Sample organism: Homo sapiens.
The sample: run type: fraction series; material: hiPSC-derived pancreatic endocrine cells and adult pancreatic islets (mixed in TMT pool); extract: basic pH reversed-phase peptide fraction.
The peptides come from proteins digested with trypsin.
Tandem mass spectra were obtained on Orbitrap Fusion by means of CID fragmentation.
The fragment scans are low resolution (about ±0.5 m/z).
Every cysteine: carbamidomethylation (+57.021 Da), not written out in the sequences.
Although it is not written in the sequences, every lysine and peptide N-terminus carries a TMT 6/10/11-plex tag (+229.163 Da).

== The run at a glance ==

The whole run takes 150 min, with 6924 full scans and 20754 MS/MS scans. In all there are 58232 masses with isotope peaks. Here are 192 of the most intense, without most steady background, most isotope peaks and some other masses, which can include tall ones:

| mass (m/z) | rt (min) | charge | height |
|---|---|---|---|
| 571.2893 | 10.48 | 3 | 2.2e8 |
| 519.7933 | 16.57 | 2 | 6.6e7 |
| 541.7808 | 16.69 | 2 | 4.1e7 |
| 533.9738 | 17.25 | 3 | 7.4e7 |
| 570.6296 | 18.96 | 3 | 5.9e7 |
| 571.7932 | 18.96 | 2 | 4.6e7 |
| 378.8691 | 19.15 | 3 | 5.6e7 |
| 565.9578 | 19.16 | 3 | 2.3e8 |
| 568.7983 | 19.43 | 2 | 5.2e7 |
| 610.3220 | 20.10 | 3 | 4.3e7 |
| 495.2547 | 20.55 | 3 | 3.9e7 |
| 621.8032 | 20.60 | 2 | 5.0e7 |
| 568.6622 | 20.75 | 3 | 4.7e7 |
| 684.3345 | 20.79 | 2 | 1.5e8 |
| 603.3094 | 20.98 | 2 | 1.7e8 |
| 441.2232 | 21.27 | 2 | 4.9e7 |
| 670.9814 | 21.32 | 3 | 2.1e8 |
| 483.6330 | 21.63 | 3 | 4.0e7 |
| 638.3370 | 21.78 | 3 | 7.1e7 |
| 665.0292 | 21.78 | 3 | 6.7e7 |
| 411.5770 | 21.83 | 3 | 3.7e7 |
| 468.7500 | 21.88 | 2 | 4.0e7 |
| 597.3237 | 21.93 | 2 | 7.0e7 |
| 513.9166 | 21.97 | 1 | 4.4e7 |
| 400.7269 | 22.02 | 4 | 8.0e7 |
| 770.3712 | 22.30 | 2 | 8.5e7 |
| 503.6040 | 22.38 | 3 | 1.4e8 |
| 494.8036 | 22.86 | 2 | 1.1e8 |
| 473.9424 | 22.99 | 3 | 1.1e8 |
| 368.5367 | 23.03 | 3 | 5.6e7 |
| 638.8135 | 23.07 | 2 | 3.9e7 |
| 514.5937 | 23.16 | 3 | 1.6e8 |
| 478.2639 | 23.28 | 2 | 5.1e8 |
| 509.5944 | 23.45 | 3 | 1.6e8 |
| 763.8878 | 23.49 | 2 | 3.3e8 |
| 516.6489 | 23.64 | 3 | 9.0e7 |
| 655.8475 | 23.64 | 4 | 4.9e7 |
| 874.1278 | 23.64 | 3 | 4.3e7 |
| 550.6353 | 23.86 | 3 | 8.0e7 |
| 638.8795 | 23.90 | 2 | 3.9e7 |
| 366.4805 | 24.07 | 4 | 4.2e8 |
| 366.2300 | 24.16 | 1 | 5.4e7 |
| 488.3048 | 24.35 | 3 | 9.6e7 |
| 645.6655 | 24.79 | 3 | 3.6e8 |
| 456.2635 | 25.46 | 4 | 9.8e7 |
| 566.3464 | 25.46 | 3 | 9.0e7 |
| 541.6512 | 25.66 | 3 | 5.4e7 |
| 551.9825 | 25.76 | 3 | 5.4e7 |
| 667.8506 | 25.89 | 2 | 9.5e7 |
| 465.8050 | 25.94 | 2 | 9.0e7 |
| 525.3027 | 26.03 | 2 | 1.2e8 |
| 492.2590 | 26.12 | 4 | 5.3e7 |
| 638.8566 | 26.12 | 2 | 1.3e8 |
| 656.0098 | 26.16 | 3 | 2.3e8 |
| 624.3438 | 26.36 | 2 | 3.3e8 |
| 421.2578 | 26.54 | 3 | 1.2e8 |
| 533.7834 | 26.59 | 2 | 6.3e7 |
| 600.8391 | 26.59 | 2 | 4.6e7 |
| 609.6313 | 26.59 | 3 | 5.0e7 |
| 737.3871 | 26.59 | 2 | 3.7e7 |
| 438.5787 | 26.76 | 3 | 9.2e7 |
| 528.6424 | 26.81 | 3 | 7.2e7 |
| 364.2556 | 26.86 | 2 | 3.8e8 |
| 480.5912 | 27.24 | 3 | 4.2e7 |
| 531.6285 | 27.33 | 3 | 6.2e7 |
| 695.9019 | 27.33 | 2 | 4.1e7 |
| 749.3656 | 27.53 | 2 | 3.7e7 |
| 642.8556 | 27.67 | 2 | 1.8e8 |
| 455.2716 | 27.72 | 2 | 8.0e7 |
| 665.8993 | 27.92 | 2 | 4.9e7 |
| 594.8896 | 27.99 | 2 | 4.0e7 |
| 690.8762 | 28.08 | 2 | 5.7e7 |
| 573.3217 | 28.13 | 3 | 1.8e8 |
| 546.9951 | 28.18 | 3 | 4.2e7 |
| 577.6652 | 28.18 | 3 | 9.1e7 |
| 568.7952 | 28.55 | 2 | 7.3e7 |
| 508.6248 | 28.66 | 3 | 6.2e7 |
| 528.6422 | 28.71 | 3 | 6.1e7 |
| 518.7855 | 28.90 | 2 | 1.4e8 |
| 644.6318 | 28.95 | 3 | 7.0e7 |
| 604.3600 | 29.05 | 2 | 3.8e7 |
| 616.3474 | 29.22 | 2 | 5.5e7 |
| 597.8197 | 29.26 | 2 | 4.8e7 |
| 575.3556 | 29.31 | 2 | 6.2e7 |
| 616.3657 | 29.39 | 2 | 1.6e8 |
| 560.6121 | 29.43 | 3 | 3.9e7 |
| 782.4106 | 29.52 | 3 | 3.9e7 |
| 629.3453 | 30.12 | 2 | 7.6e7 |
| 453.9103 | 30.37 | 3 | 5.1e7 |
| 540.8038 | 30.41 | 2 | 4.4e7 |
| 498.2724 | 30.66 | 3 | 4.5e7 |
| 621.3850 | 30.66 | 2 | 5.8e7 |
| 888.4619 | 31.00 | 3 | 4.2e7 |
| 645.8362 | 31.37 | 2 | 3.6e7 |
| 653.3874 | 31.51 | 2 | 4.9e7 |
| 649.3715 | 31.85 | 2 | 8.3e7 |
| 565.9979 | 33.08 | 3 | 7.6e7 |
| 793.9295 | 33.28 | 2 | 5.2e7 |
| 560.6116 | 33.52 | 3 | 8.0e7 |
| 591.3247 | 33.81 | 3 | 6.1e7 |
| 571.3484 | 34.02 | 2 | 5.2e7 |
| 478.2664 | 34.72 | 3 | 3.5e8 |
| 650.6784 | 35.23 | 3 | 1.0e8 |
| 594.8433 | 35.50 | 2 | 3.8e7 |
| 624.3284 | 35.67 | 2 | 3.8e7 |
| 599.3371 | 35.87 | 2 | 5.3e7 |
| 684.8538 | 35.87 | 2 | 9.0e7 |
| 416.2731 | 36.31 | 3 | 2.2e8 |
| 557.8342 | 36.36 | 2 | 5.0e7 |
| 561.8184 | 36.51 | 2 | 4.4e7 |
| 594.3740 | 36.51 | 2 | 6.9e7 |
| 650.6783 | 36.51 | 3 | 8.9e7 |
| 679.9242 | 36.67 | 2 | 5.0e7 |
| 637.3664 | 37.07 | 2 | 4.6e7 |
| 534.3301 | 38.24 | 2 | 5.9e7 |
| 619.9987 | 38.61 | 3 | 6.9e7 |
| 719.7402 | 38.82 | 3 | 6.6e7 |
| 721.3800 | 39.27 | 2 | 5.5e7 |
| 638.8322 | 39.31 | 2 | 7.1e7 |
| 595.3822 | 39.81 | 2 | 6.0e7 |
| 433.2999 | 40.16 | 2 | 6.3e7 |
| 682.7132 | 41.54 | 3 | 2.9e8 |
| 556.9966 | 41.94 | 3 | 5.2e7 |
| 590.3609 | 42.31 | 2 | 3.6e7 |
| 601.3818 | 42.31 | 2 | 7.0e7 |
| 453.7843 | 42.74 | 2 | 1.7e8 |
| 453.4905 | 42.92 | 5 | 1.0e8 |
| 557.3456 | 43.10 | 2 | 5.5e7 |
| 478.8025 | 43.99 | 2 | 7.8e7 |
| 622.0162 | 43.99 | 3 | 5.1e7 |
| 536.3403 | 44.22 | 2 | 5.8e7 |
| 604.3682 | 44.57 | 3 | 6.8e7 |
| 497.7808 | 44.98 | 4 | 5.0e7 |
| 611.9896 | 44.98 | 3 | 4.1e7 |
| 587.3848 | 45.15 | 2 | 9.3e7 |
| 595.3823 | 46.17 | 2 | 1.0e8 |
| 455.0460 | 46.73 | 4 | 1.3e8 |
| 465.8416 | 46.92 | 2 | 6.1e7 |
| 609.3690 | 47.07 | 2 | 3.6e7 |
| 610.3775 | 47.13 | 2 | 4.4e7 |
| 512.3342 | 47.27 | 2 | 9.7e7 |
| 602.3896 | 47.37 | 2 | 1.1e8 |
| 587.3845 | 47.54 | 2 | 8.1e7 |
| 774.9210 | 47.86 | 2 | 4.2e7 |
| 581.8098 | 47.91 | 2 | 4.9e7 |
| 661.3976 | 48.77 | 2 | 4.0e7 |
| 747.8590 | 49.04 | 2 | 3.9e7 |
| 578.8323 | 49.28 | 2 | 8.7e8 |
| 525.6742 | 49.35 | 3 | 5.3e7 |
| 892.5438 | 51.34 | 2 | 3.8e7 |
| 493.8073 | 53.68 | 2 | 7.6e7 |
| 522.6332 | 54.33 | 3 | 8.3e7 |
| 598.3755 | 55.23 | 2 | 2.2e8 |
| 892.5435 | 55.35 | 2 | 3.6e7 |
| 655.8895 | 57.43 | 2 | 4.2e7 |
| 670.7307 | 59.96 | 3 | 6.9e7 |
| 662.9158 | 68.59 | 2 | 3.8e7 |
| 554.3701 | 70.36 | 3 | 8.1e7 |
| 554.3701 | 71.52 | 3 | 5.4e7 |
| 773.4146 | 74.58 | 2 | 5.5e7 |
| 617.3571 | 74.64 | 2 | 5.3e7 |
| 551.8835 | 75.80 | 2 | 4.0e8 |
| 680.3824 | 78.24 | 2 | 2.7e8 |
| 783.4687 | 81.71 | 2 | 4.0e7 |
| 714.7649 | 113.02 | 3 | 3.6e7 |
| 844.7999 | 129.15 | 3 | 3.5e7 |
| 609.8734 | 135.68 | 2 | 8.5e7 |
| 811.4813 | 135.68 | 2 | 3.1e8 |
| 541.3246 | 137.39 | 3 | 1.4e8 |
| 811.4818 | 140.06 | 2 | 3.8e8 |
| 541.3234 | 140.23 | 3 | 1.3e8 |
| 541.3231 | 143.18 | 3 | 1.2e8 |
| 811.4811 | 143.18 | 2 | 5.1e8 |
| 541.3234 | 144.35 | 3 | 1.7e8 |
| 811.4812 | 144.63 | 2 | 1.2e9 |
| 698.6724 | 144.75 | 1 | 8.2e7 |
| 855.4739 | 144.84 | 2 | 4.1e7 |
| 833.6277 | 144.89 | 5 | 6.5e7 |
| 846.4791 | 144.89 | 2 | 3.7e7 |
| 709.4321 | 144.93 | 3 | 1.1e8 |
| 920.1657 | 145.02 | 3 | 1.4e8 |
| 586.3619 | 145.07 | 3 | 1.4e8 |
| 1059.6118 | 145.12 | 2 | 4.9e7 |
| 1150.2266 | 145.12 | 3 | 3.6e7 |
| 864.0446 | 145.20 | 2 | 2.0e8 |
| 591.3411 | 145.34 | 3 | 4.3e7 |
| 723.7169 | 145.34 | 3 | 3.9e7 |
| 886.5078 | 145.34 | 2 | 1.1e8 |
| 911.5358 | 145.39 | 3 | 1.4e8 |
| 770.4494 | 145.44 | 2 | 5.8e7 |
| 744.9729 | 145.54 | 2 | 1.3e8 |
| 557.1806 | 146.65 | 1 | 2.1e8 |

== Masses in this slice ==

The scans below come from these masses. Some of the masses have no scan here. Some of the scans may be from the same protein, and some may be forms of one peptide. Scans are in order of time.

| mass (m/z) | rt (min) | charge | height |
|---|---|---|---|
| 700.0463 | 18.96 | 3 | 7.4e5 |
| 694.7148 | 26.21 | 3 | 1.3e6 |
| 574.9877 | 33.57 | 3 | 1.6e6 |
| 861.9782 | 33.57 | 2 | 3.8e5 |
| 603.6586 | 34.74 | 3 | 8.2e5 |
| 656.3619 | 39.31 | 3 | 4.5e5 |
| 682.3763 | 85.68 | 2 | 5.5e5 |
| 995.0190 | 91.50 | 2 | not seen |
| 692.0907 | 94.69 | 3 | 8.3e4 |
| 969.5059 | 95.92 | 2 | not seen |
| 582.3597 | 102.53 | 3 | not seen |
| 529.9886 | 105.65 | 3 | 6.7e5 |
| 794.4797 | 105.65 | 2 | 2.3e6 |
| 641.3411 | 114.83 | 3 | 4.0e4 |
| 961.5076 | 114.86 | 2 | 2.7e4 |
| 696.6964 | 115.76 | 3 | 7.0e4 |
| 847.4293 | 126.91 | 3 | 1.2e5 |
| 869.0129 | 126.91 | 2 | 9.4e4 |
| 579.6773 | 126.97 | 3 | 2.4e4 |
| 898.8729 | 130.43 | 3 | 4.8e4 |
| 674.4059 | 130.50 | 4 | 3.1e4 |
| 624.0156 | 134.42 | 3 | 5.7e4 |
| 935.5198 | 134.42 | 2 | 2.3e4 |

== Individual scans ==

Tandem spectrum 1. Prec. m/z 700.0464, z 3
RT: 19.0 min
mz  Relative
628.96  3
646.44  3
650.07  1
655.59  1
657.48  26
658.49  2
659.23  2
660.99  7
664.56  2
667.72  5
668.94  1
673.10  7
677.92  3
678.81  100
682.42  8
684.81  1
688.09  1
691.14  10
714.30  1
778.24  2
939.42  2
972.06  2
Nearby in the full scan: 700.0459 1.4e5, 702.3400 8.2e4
Possible identities:
1. DGNM(+15.99)QTAKPSAM(+15.99)K (low, 60%)
Annotated peaks: 660.99 -> b8++

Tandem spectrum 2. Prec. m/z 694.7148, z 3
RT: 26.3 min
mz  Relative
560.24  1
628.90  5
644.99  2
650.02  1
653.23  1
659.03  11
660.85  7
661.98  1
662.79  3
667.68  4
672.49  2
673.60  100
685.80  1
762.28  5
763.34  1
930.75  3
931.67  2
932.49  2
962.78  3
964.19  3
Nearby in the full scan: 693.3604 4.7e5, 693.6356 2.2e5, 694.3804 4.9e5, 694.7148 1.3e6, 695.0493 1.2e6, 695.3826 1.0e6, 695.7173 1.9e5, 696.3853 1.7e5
Possible identities:
1. DGNM(+15.99)QTAKPSAMK (low, 60%)
Annotated peaks: 762.28 -> y5, 660.85 -> b8++, 763.34 -> y5 isotope

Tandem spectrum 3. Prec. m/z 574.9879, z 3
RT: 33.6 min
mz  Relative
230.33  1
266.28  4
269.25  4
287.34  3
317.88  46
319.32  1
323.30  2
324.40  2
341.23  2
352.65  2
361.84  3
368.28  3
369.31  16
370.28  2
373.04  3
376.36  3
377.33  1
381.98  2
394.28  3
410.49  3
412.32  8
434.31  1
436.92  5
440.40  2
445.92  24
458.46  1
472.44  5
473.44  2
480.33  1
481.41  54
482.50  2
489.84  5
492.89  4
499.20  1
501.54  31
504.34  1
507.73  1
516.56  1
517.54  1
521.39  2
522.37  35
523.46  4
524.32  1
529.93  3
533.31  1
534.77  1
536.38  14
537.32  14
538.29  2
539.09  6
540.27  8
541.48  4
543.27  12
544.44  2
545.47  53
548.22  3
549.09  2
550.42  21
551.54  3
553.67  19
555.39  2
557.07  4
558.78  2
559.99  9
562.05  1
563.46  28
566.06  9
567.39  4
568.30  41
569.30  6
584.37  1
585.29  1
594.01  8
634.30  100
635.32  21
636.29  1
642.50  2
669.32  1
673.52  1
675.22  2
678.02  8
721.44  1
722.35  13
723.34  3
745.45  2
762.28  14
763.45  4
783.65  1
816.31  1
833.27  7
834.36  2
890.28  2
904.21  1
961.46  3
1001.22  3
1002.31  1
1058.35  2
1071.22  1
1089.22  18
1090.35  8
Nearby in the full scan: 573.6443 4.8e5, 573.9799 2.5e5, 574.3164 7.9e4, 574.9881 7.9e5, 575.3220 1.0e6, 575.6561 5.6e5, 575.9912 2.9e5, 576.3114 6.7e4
Possible identities:
1. GPPSPGPAAQPPAPPR (very high, 99%)
Annotated peaks: 369.31 -> y3, 537.32 -> y5, 269.25 -> y5++, 634.30 -> y6, 317.88 -> y6++, 762.28 -> y7, 501.54 -> y10++, 529.93 -> y11++, 287.34 -> b1, 568.30 -> b4, 722.35 -> b6, 445.92 -> b8++, 961.46 -> b9, 545.47 -> b10++, 594.01 -> b11++, 678.02 -> b13++, 550.42 -> b4-H2O, 536.38 -> b10-H2O++, 481.41 -> b9++ or b3, 370.28 -> y3 isotope, 538.29 -> y5 isotope, 551.54 -> b4-H2O isotope, 569.30 -> b4 isotope, 635.32 -> y6 isotope, 723.34 -> b6 isotope, 763.45 -> y7 isotope

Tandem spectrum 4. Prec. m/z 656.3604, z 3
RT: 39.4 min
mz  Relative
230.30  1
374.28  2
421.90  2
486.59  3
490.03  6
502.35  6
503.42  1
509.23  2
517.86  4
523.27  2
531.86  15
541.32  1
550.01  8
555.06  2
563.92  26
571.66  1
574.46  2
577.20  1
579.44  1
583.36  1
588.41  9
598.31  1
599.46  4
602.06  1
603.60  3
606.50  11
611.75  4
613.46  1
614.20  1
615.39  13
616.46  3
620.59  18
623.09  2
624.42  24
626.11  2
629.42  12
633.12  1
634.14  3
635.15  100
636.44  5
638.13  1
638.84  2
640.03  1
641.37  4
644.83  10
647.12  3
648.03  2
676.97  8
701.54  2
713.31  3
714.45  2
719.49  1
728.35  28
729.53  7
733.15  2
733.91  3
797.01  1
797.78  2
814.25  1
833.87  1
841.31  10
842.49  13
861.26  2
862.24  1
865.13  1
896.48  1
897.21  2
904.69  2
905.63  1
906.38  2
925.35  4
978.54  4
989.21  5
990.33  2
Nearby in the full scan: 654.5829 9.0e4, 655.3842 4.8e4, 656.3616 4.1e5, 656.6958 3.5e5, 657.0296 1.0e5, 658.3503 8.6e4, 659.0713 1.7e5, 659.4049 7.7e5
Possible identities:
1. QQINEM(+15.99)HLLIQQAR (very high, 99%)
Annotated peaks: 502.35 -> y4, 615.39 -> y5, 728.35 -> y6, 841.31 -> y7, 978.54 -> y8, 490.03 -> y8++, 599.46 -> b3, 713.31 -> b4, 842.49 -> b5, 620.59 -> b8++, 676.97 -> b9++, 503.42 -> y4 isotope, 616.46 -> y5 isotope, 714.45 -> b4 isotope, 729.53 -> y6 isotope

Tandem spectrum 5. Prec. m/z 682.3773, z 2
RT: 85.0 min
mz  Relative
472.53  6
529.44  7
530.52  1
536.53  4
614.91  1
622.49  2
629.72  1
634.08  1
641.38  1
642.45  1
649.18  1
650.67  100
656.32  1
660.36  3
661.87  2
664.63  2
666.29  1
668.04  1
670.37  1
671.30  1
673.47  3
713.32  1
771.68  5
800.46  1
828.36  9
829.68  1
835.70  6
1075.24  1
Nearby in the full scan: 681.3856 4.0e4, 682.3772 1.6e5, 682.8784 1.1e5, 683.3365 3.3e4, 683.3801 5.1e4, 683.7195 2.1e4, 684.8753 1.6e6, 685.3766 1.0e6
Possible identities:
1. ALDLADM(+15.99)ITR (high, 90%)
Annotated peaks: 536.53 -> y4, 835.70 -> y7, 529.44 -> b3, 828.36 -> b6, 673.47 -> parent-H2O++, 530.52 -> b3 isotope

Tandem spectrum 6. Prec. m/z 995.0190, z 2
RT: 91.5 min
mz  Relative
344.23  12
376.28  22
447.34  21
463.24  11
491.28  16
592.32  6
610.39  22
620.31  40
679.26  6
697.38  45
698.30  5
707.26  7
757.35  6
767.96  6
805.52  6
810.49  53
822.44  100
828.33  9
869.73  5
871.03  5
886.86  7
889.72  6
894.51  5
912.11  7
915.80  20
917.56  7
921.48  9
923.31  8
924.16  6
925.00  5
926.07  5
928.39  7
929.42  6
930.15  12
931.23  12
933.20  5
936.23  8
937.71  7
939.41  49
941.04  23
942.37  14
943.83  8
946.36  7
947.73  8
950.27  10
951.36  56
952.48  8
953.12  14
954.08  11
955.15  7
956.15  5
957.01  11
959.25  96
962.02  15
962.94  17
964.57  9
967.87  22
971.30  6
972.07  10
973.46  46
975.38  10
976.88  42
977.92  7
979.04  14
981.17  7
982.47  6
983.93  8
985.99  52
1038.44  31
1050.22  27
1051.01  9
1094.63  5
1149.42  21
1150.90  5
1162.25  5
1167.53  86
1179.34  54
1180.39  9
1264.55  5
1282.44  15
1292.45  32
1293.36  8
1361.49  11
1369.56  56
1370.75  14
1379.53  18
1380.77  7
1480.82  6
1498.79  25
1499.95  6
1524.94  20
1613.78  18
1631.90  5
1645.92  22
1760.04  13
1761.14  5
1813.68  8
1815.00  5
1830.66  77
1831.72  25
Possible identities:
1. NFESDEVELSYAK (very high, 99%)
Annotated peaks: 376.28 -> y1, 447.34 -> y2, 610.39 -> y3, 697.38 -> y4, 810.49 -> y5, 939.41 -> y6, 1038.44 -> y7, 1167.53 -> y8, 1282.44 -> y9, 1369.56 -> y10, 1498.79 -> y11, 1645.92 -> y12, 344.23 -> b1, 491.28 -> b2, 620.31 -> b3, 707.26 -> b4, 822.44 -> b5, 951.36 -> b6, 1050.22 -> b7, 1179.34 -> b8, 1292.45 -> b9, 1379.53 -> b10, 1613.78 -> b12, 921.48 -> y6-H2O, 1480.82 -> y11-H2O, 805.52 -> b5-NH3, 1361.49 -> b10-H2O, 463.24 -> a2, 923.31 -> a6, 985.99 -> parent-H2O++, 698.30 -> y4 isotope, 952.48 -> b6 isotope, 1180.39 -> b8 isotope, 1293.36 -> b9 isotope, 1370.75 -> y10 isotope, 1499.95 -> y11 isotope

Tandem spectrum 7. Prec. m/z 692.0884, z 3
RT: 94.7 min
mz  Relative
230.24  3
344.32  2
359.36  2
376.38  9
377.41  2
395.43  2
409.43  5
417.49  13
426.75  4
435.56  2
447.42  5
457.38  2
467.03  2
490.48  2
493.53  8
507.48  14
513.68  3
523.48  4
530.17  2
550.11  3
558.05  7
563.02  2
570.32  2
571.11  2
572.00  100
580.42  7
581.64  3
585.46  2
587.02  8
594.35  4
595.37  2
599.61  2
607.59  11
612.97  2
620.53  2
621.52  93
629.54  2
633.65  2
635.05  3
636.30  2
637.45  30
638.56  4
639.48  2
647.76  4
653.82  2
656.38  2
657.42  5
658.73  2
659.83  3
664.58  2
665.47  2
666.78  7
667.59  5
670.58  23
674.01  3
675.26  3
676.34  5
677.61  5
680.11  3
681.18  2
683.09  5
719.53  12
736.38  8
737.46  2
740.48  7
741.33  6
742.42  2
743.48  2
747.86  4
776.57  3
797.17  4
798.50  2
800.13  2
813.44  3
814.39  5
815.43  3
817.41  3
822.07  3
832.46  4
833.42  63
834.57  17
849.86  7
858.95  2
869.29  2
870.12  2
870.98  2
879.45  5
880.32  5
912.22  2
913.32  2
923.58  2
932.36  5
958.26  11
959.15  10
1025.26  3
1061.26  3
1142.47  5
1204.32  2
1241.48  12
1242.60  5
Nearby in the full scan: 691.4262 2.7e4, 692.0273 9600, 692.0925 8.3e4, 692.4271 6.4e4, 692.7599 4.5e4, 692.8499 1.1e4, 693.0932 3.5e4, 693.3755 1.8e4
Possible identities:
1. EKTPVEVPVGGFK (very high, 99%)
Annotated peaks: 376.38 -> y1, 580.42 -> y3, 637.45 -> y4, 736.38 -> y5, 833.42 -> y6, 417.49 -> y6++, 817.41 -> b3, 507.48 -> b5++, 572.00 -> b6++, 1241.48 -> b7, 621.52 -> b7++, 719.53 -> b9++, 377.41 -> y1 isotope, 638.56 -> y4 isotope, 737.46 -> y5 isotope, 834.57 -> y6 isotope, 1242.60 -> b7 isotope

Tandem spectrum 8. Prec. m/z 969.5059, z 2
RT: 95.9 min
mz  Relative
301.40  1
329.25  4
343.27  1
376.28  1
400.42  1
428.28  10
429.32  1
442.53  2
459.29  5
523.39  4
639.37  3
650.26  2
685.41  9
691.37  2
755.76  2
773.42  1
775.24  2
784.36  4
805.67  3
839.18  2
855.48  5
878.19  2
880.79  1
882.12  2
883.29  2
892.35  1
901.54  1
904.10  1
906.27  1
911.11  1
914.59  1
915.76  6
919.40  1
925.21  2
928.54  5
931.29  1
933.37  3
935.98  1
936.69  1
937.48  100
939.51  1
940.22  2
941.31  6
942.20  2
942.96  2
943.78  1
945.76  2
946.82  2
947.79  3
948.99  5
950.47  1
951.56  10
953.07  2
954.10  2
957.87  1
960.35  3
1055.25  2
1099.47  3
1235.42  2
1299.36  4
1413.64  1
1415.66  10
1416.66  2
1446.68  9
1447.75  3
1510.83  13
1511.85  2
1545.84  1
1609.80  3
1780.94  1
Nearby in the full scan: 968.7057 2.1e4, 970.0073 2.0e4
Possible identities:
1. VVPNPFSESGGDM(+15.99)K (very high, 99%)
Annotated peaks: 376.28 -> y1, 523.39 -> y2, 1510.83 -> y12, 755.76 -> y12++, 1609.80 -> y13, 329.25 -> b1, 428.28 -> b2, 639.37 -> b4, 1099.47 -> b8, 1415.66 -> b12, 855.48 -> a6, 429.32 -> b2 isotope, 1416.66 -> b12 isotope, 1511.85 -> y12 isotope

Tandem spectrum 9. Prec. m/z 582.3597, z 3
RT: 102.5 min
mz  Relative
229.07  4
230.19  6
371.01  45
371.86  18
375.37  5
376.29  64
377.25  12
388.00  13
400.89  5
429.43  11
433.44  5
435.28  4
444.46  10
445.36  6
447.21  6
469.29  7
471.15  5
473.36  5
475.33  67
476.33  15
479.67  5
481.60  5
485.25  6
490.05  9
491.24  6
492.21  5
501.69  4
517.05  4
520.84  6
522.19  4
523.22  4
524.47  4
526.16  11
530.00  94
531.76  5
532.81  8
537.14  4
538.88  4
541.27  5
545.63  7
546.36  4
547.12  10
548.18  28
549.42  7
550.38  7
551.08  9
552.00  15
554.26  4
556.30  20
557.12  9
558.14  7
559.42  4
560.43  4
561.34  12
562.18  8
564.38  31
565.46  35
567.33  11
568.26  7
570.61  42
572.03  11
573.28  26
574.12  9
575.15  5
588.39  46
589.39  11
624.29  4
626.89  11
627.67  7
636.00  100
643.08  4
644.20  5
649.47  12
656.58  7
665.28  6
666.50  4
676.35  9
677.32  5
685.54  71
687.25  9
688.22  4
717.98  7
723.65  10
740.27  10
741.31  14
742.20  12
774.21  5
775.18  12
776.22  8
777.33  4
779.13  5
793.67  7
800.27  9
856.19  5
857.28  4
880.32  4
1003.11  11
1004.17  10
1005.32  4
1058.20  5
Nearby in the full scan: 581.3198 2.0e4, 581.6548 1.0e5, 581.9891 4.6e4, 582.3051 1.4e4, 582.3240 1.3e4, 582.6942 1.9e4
Possible identities:
1. NTLELSNGVIVK (very high, 99%)
Annotated peaks: 376.29 -> y1, 475.33 -> y2, 588.39 -> y3, 473.36 -> y7++, 800.27 -> b5, 444.46 -> b6++, 636.00 -> b10++, 685.54 -> b11++, 626.89 -> b10-H2O++, 676.35 -> b11-H2O++, 530.00 -> y8++ or b8++, 570.61 -> b9-H2O++ or y3-H2O, 687.25 -> b4 or y4, 377.25 -> y1 isotope, 476.33 -> y2 isotope, 589.39 -> y3 isotope

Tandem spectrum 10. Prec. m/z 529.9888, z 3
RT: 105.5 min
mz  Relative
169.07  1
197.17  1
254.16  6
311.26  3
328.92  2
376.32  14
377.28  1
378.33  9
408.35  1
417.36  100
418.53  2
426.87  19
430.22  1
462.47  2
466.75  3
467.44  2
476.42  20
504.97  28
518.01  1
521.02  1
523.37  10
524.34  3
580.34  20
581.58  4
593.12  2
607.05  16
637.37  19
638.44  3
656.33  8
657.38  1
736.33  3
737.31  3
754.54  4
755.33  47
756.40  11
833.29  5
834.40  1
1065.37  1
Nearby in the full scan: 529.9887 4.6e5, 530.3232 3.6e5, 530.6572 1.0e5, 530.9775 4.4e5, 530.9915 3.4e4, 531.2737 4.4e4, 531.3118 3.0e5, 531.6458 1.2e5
Relative to scan 7, this peptide measures about 486.30 Da lighter. The peaks in common include that scan's y1, y3, y4, y5, y6 and y6++. Moved by the same mass, divided by the ion's charge: scan 7's b7 to 755.33 (b5 here), b7++ to 378.33 (b5++ here), b9++ to 476.42 (b7++ here).
Possible identities:
1. TPVEVPVGGFK (very high, 99%)
Annotated peaks: 376.32 -> y1, 523.37 -> y2, 580.34 -> y3, 637.37 -> y4, 736.33 -> y5, 833.29 -> y6, 417.36 -> y6++, 466.75 -> y7++, 656.33 -> b4, 755.33 -> b5, 378.33 -> b5++, 426.87 -> b6++, 476.42 -> b7++, 504.97 -> b8++, 607.05 -> b10++, 377.28 -> y1 isotope, 524.34 -> y2 isotope, 657.38 -> b4 isotope, 756.40 -> b5 isotope, 834.40 -> y6 isotope

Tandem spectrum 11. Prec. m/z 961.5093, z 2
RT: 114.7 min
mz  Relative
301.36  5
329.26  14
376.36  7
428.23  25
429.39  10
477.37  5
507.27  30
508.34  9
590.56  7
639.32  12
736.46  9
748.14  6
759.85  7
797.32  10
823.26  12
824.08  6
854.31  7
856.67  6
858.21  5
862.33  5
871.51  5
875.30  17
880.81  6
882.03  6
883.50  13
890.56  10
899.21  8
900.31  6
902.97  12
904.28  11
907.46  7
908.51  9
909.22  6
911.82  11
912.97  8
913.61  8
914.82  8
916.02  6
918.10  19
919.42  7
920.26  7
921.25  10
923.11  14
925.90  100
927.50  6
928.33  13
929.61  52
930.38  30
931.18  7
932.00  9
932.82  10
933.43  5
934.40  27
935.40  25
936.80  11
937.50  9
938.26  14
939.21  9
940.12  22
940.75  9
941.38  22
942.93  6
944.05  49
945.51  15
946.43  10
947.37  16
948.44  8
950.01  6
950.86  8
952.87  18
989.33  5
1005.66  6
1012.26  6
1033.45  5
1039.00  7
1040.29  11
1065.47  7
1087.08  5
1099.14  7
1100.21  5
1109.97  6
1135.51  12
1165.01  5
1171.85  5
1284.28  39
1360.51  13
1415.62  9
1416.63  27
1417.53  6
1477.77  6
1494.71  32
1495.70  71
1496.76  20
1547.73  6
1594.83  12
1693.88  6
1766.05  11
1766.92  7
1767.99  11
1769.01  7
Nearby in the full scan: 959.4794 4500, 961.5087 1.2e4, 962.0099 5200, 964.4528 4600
Against scan 8, the neutral mass is about 15.99 Da lighter. Recurring here: that scan's b1, b2, b4, b12 and y1. Moved by the same mass: that scan's y2 to 507.27, y12 to 1494.71.
Possible identities:
1. VVPNPFSESGGDMK (very high, 99%)
Annotated peaks: 376.36 -> y1, 507.27 -> y2, 823.26 -> y6, 1494.71 -> y12, 797.32 -> y13++, 329.26 -> b1, 428.23 -> b2, 639.32 -> b4, 883.50 -> b6, 1415.62 -> b12, 934.40 -> y7-H2O, 1477.77 -> y12-NH3, 301.36 -> a1, 736.46 -> b5 or y5, 508.34 -> y2 isotope, 824.08 -> y6 isotope

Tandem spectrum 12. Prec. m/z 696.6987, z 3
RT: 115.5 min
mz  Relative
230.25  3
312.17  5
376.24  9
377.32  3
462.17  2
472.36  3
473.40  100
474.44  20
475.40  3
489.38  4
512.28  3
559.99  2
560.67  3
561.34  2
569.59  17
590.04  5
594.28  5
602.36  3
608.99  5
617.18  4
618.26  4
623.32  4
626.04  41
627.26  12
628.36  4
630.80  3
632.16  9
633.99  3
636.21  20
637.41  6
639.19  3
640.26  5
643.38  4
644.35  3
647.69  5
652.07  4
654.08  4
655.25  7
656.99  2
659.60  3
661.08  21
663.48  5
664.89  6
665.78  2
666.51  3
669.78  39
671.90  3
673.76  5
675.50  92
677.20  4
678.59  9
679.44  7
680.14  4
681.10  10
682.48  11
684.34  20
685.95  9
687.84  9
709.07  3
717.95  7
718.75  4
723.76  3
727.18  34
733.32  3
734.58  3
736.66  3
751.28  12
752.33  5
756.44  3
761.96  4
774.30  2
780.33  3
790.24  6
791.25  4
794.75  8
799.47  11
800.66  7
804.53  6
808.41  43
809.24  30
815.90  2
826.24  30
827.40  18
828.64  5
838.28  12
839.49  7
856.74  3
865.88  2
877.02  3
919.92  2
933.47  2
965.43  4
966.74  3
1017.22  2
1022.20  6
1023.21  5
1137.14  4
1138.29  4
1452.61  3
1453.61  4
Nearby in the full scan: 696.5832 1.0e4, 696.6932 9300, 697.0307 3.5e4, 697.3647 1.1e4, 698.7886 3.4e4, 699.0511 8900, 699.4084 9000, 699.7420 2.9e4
Possible identities:
1. M(+15.99)TSNFPVDLSDYPK (very high, 99%)
Annotated peaks: 473.40 -> y2, 636.21 -> y3, 751.28 -> y4, 838.28 -> y5, 632.16 -> y9++, 826.24 -> b5, 569.59 -> b8++, 626.04 -> b9++, 669.78 -> b10++, 1452.61 -> b11, 727.18 -> b11++, 808.41 -> b12++, 733.32 -> y4-H2O, 799.47 -> b12-H2O++, 376.24 -> y1 or y4++, 474.44 -> y2 isotope, 637.41 -> y3 isotope, 752.33 -> y4 isotope, 827.40 -> b5 isotope, 1453.61 -> b11 isotope

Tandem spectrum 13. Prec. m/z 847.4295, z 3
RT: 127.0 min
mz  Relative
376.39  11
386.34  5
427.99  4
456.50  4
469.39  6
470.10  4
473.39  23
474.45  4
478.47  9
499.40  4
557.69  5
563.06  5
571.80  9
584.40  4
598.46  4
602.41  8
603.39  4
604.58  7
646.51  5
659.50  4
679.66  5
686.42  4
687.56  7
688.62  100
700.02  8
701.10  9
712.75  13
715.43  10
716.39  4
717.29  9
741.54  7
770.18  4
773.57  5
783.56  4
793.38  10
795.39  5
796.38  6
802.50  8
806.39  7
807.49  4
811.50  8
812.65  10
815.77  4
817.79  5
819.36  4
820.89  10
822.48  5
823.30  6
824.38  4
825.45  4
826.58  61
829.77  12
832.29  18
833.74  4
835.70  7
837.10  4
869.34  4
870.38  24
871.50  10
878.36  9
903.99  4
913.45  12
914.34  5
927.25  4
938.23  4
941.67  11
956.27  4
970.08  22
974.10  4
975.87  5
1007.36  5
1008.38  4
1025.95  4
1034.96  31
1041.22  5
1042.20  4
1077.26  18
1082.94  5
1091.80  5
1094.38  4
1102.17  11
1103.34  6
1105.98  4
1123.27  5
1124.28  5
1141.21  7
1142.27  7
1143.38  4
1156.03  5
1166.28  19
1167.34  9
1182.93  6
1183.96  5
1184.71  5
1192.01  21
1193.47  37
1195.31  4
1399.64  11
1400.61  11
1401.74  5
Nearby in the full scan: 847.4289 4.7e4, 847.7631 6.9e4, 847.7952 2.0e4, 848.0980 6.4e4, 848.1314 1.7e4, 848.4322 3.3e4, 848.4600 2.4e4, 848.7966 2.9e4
Possible identities:
1. DVCIHTWPCTYYLEPK (very high, 99%)
Annotated peaks: 376.39 -> y1, 473.39 -> y2, 602.41 -> y3, 715.43 -> y4, 878.36 -> y5, 1399.64 -> y9, 793.38 -> y10++, 717.29 -> b4, 478.47 -> b6++, 832.29 -> b11++, 913.45 -> b12++, 970.08 -> b13++, 1034.96 -> b14++, 584.40 -> y3-H2O, 826.58 -> a5, 474.45 -> y2 isotope, 603.39 -> y3 isotope, 716.39 -> y4 isotope, 1400.61 -> y9 isotope

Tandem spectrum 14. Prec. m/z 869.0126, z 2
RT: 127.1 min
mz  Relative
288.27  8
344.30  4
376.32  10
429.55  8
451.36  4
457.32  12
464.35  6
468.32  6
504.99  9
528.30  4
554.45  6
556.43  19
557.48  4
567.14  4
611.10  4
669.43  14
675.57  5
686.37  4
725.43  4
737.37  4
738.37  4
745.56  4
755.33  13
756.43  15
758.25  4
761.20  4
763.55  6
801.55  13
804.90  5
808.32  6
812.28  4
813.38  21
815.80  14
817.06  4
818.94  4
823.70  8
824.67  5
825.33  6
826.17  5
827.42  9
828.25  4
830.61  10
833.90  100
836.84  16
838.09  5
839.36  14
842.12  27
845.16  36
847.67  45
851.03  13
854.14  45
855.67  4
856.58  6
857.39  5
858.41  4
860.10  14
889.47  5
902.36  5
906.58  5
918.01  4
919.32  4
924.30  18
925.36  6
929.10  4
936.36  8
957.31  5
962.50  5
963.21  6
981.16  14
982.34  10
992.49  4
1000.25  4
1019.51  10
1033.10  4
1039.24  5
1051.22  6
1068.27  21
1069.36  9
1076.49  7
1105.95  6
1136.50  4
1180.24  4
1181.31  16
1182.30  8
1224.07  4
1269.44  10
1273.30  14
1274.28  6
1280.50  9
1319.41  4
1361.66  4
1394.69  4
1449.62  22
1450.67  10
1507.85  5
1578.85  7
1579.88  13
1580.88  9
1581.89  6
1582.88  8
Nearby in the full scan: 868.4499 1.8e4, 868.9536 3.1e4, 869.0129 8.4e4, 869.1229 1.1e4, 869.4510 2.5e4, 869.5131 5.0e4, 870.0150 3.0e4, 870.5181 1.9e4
Possible identities:
1. GGLVISPESLSPPVR (very high, 99%)
Annotated peaks: 468.32 -> y4, 755.33 -> y7, 1068.27 -> y10, 1181.31 -> y11, 1280.50 -> y12, 344.30 -> b2, 457.32 -> b3, 556.43 -> b4, 669.43 -> b5, 756.43 -> b6, 1269.44 -> b11, 737.37 -> y7-H2O, 528.30 -> a4, 860.10 -> parent-H2O++, 557.48 -> b4 isotope, 1182.30 -> y11 isotope

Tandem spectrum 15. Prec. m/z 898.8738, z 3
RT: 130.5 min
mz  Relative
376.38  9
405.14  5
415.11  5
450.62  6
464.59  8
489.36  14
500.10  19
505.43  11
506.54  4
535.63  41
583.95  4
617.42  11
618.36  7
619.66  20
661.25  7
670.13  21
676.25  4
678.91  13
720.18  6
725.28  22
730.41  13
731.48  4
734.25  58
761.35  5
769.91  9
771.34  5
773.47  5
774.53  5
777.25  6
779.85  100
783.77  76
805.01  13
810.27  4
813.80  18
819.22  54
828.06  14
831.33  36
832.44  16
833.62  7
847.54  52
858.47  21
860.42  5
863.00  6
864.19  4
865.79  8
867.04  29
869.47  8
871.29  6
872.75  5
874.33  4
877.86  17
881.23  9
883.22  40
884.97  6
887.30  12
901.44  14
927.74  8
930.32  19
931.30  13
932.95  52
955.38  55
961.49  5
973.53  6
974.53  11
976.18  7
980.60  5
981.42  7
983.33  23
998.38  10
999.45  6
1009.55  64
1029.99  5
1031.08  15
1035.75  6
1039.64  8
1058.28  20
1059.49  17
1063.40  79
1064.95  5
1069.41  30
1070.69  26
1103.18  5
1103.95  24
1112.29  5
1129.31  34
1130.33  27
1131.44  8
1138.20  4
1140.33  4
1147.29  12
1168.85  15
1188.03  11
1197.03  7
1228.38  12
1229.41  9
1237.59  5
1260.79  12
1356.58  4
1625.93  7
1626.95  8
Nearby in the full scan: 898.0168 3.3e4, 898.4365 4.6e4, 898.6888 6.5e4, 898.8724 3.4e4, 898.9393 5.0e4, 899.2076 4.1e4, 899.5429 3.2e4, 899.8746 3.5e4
Possible identities:
1. LKAGVAAPATQVAQVTLQSVQR (very high, 99%)
Annotated peaks: 730.41 -> y6, 831.33 -> y7, 930.32 -> y8, 1058.28 -> y9, 1129.31 -> y10, 1228.38 -> y11, 1356.58 -> y12, 678.91 -> y12++, 813.80 -> y15++, 771.34 -> b3, 464.59 -> b5++, 998.38 -> b6, 500.10 -> b6++, 1069.41 -> b7, 535.63 -> b7++, 1237.59 -> b9, 619.66 -> b9++, 734.25 -> b11++, 783.77 -> b12++, 819.22 -> b13++, 883.22 -> b14++, 932.95 -> b15++, 983.33 -> b16++, 1039.64 -> b17++, 1103.95 -> b18++, 1147.29 -> b19++, 1260.79 -> b21++, 1112.29 -> y10-NH3, 981.42 -> b6-NH3, 731.48 -> y6 isotope, 832.44 -> y7 isotope, 931.30 -> y8 isotope, 999.45 -> b6 isotope, 1130.33 -> y10 isotope, 1229.41 -> y11 isotope

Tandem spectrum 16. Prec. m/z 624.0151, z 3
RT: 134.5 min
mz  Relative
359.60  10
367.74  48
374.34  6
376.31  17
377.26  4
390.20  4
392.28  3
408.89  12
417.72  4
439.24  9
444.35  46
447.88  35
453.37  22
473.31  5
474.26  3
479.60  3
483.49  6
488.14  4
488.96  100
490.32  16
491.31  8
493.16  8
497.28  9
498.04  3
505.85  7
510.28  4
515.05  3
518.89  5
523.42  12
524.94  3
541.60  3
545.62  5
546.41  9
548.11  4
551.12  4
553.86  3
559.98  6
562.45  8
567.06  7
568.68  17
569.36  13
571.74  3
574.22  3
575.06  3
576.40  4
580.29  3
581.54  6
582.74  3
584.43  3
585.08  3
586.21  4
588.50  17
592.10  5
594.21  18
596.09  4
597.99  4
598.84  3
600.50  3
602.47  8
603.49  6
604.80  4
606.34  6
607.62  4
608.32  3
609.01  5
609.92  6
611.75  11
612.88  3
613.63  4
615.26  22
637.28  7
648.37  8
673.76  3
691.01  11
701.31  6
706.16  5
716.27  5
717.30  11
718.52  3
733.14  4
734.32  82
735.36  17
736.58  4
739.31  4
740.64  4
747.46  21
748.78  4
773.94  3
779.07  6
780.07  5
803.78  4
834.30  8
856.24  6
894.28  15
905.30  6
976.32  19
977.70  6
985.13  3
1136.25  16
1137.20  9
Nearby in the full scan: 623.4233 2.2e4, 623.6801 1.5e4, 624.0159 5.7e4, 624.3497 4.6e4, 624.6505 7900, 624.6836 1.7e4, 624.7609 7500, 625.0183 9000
Possible identities:
1. GFTLVSAACPFNK (very high, 99%)
Annotated peaks: 376.31 -> y1, 490.32 -> y2, 637.28 -> y3, 734.32 -> y4, 367.74 -> y4++, 894.28 -> y5, 447.88 -> y5++, 611.75 -> y9++, 648.37 -> b4, 747.46 -> b5, 834.30 -> b6, 453.37 -> b7++, 976.32 -> b8, 488.96 -> b8++, 568.68 -> b9++, 691.01 -> b11++, 717.30 -> y4-NH3, 408.89 -> b6-H2O++, 444.35 -> b7-H2O++, 377.26 -> y1 isotope, 735.36 -> y4 isotope

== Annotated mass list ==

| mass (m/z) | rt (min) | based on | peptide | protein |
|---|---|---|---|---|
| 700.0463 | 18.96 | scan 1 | DGNM(+15.99)QTAKPSAM(+15.99)K (uncertain) | LIG3, if the peptide is right |
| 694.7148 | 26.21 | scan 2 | DGNM(+15.99)QTAKPSAMK (uncertain) | LIG3, if the peptide is right |
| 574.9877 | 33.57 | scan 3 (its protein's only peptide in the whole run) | GPPSPGPAAQPPAPPR | SELENON (rests on one peptide) |
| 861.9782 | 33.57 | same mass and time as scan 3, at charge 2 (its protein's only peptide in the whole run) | GPPSPGPAAQPPAPPR | SELENON (rests on one peptide) |
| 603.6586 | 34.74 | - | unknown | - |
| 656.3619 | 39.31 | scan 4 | QQINEM(+15.99)HLLIQQAR | EXOSC10 |
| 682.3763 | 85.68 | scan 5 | ALDLADM(+15.99)ITR | LIG3 |
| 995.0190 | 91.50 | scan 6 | NFESDEVELSYAK | HNRNPU |
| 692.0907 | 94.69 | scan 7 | EKTPVEVPVGGFK | PLEC |
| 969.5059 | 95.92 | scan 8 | VVPNPFSESGGDM(+15.99)K | LIG3 |
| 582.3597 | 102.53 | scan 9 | NTLELSNGVIVK | APOB |
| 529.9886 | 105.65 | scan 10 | TPVEVPVGGFK | PLEC |
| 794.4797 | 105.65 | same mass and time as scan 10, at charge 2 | TPVEVPVGGFK | PLEC |
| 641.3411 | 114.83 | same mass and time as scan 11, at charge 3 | VVPNPFSESGGDMK | LIG3 |
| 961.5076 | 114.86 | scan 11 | VVPNPFSESGGDMK | LIG3 |
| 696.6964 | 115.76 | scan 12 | M(+15.99)TSNFPVDLSDYPK | APOB |
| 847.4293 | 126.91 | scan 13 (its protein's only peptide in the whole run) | DVCIHTWPCTYYLEPK | SNAP47 (rests on one peptide) |
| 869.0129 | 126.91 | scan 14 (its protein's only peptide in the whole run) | GGLVISPESLSPPVR | ACAD10 (rests on one peptide) |
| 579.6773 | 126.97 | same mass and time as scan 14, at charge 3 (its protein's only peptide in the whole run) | GGLVISPESLSPPVR | ACAD10 (rests on one peptide) |
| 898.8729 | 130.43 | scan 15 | LKAGVAAPATQVAQVTLQSVQR | PLEC |
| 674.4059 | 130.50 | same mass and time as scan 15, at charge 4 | LKAGVAAPATQVAQVTLQSVQR | PLEC |
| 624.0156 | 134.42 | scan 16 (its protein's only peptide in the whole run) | GFTLVSAACPFNK | VEZT (rests on one peptide) |
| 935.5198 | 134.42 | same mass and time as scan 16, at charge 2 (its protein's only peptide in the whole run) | GFTLVSAACPFNK | VEZT (rests on one peptide) |

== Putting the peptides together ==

- Scans 5, 8 and 11: 2 peptides of DNA ligase 3 (LIG3, P49916). These scans cover residues 122-135 and 639-648 of its 1009 residues. Scans 1 and 2 may belong here too.
- Scans 7, 10 and 15: 3 peptides of Plectin (PLEC, Q15149). These scans cover residues 629-650 and 3372-3384 of its 4684 residues.
- Scans 9 and 12: 2 peptides of Apolipoprotein B-100 (APOB, P04114). These scans cover residues 1189-1202 and 2865-2876 of its 4563 residues.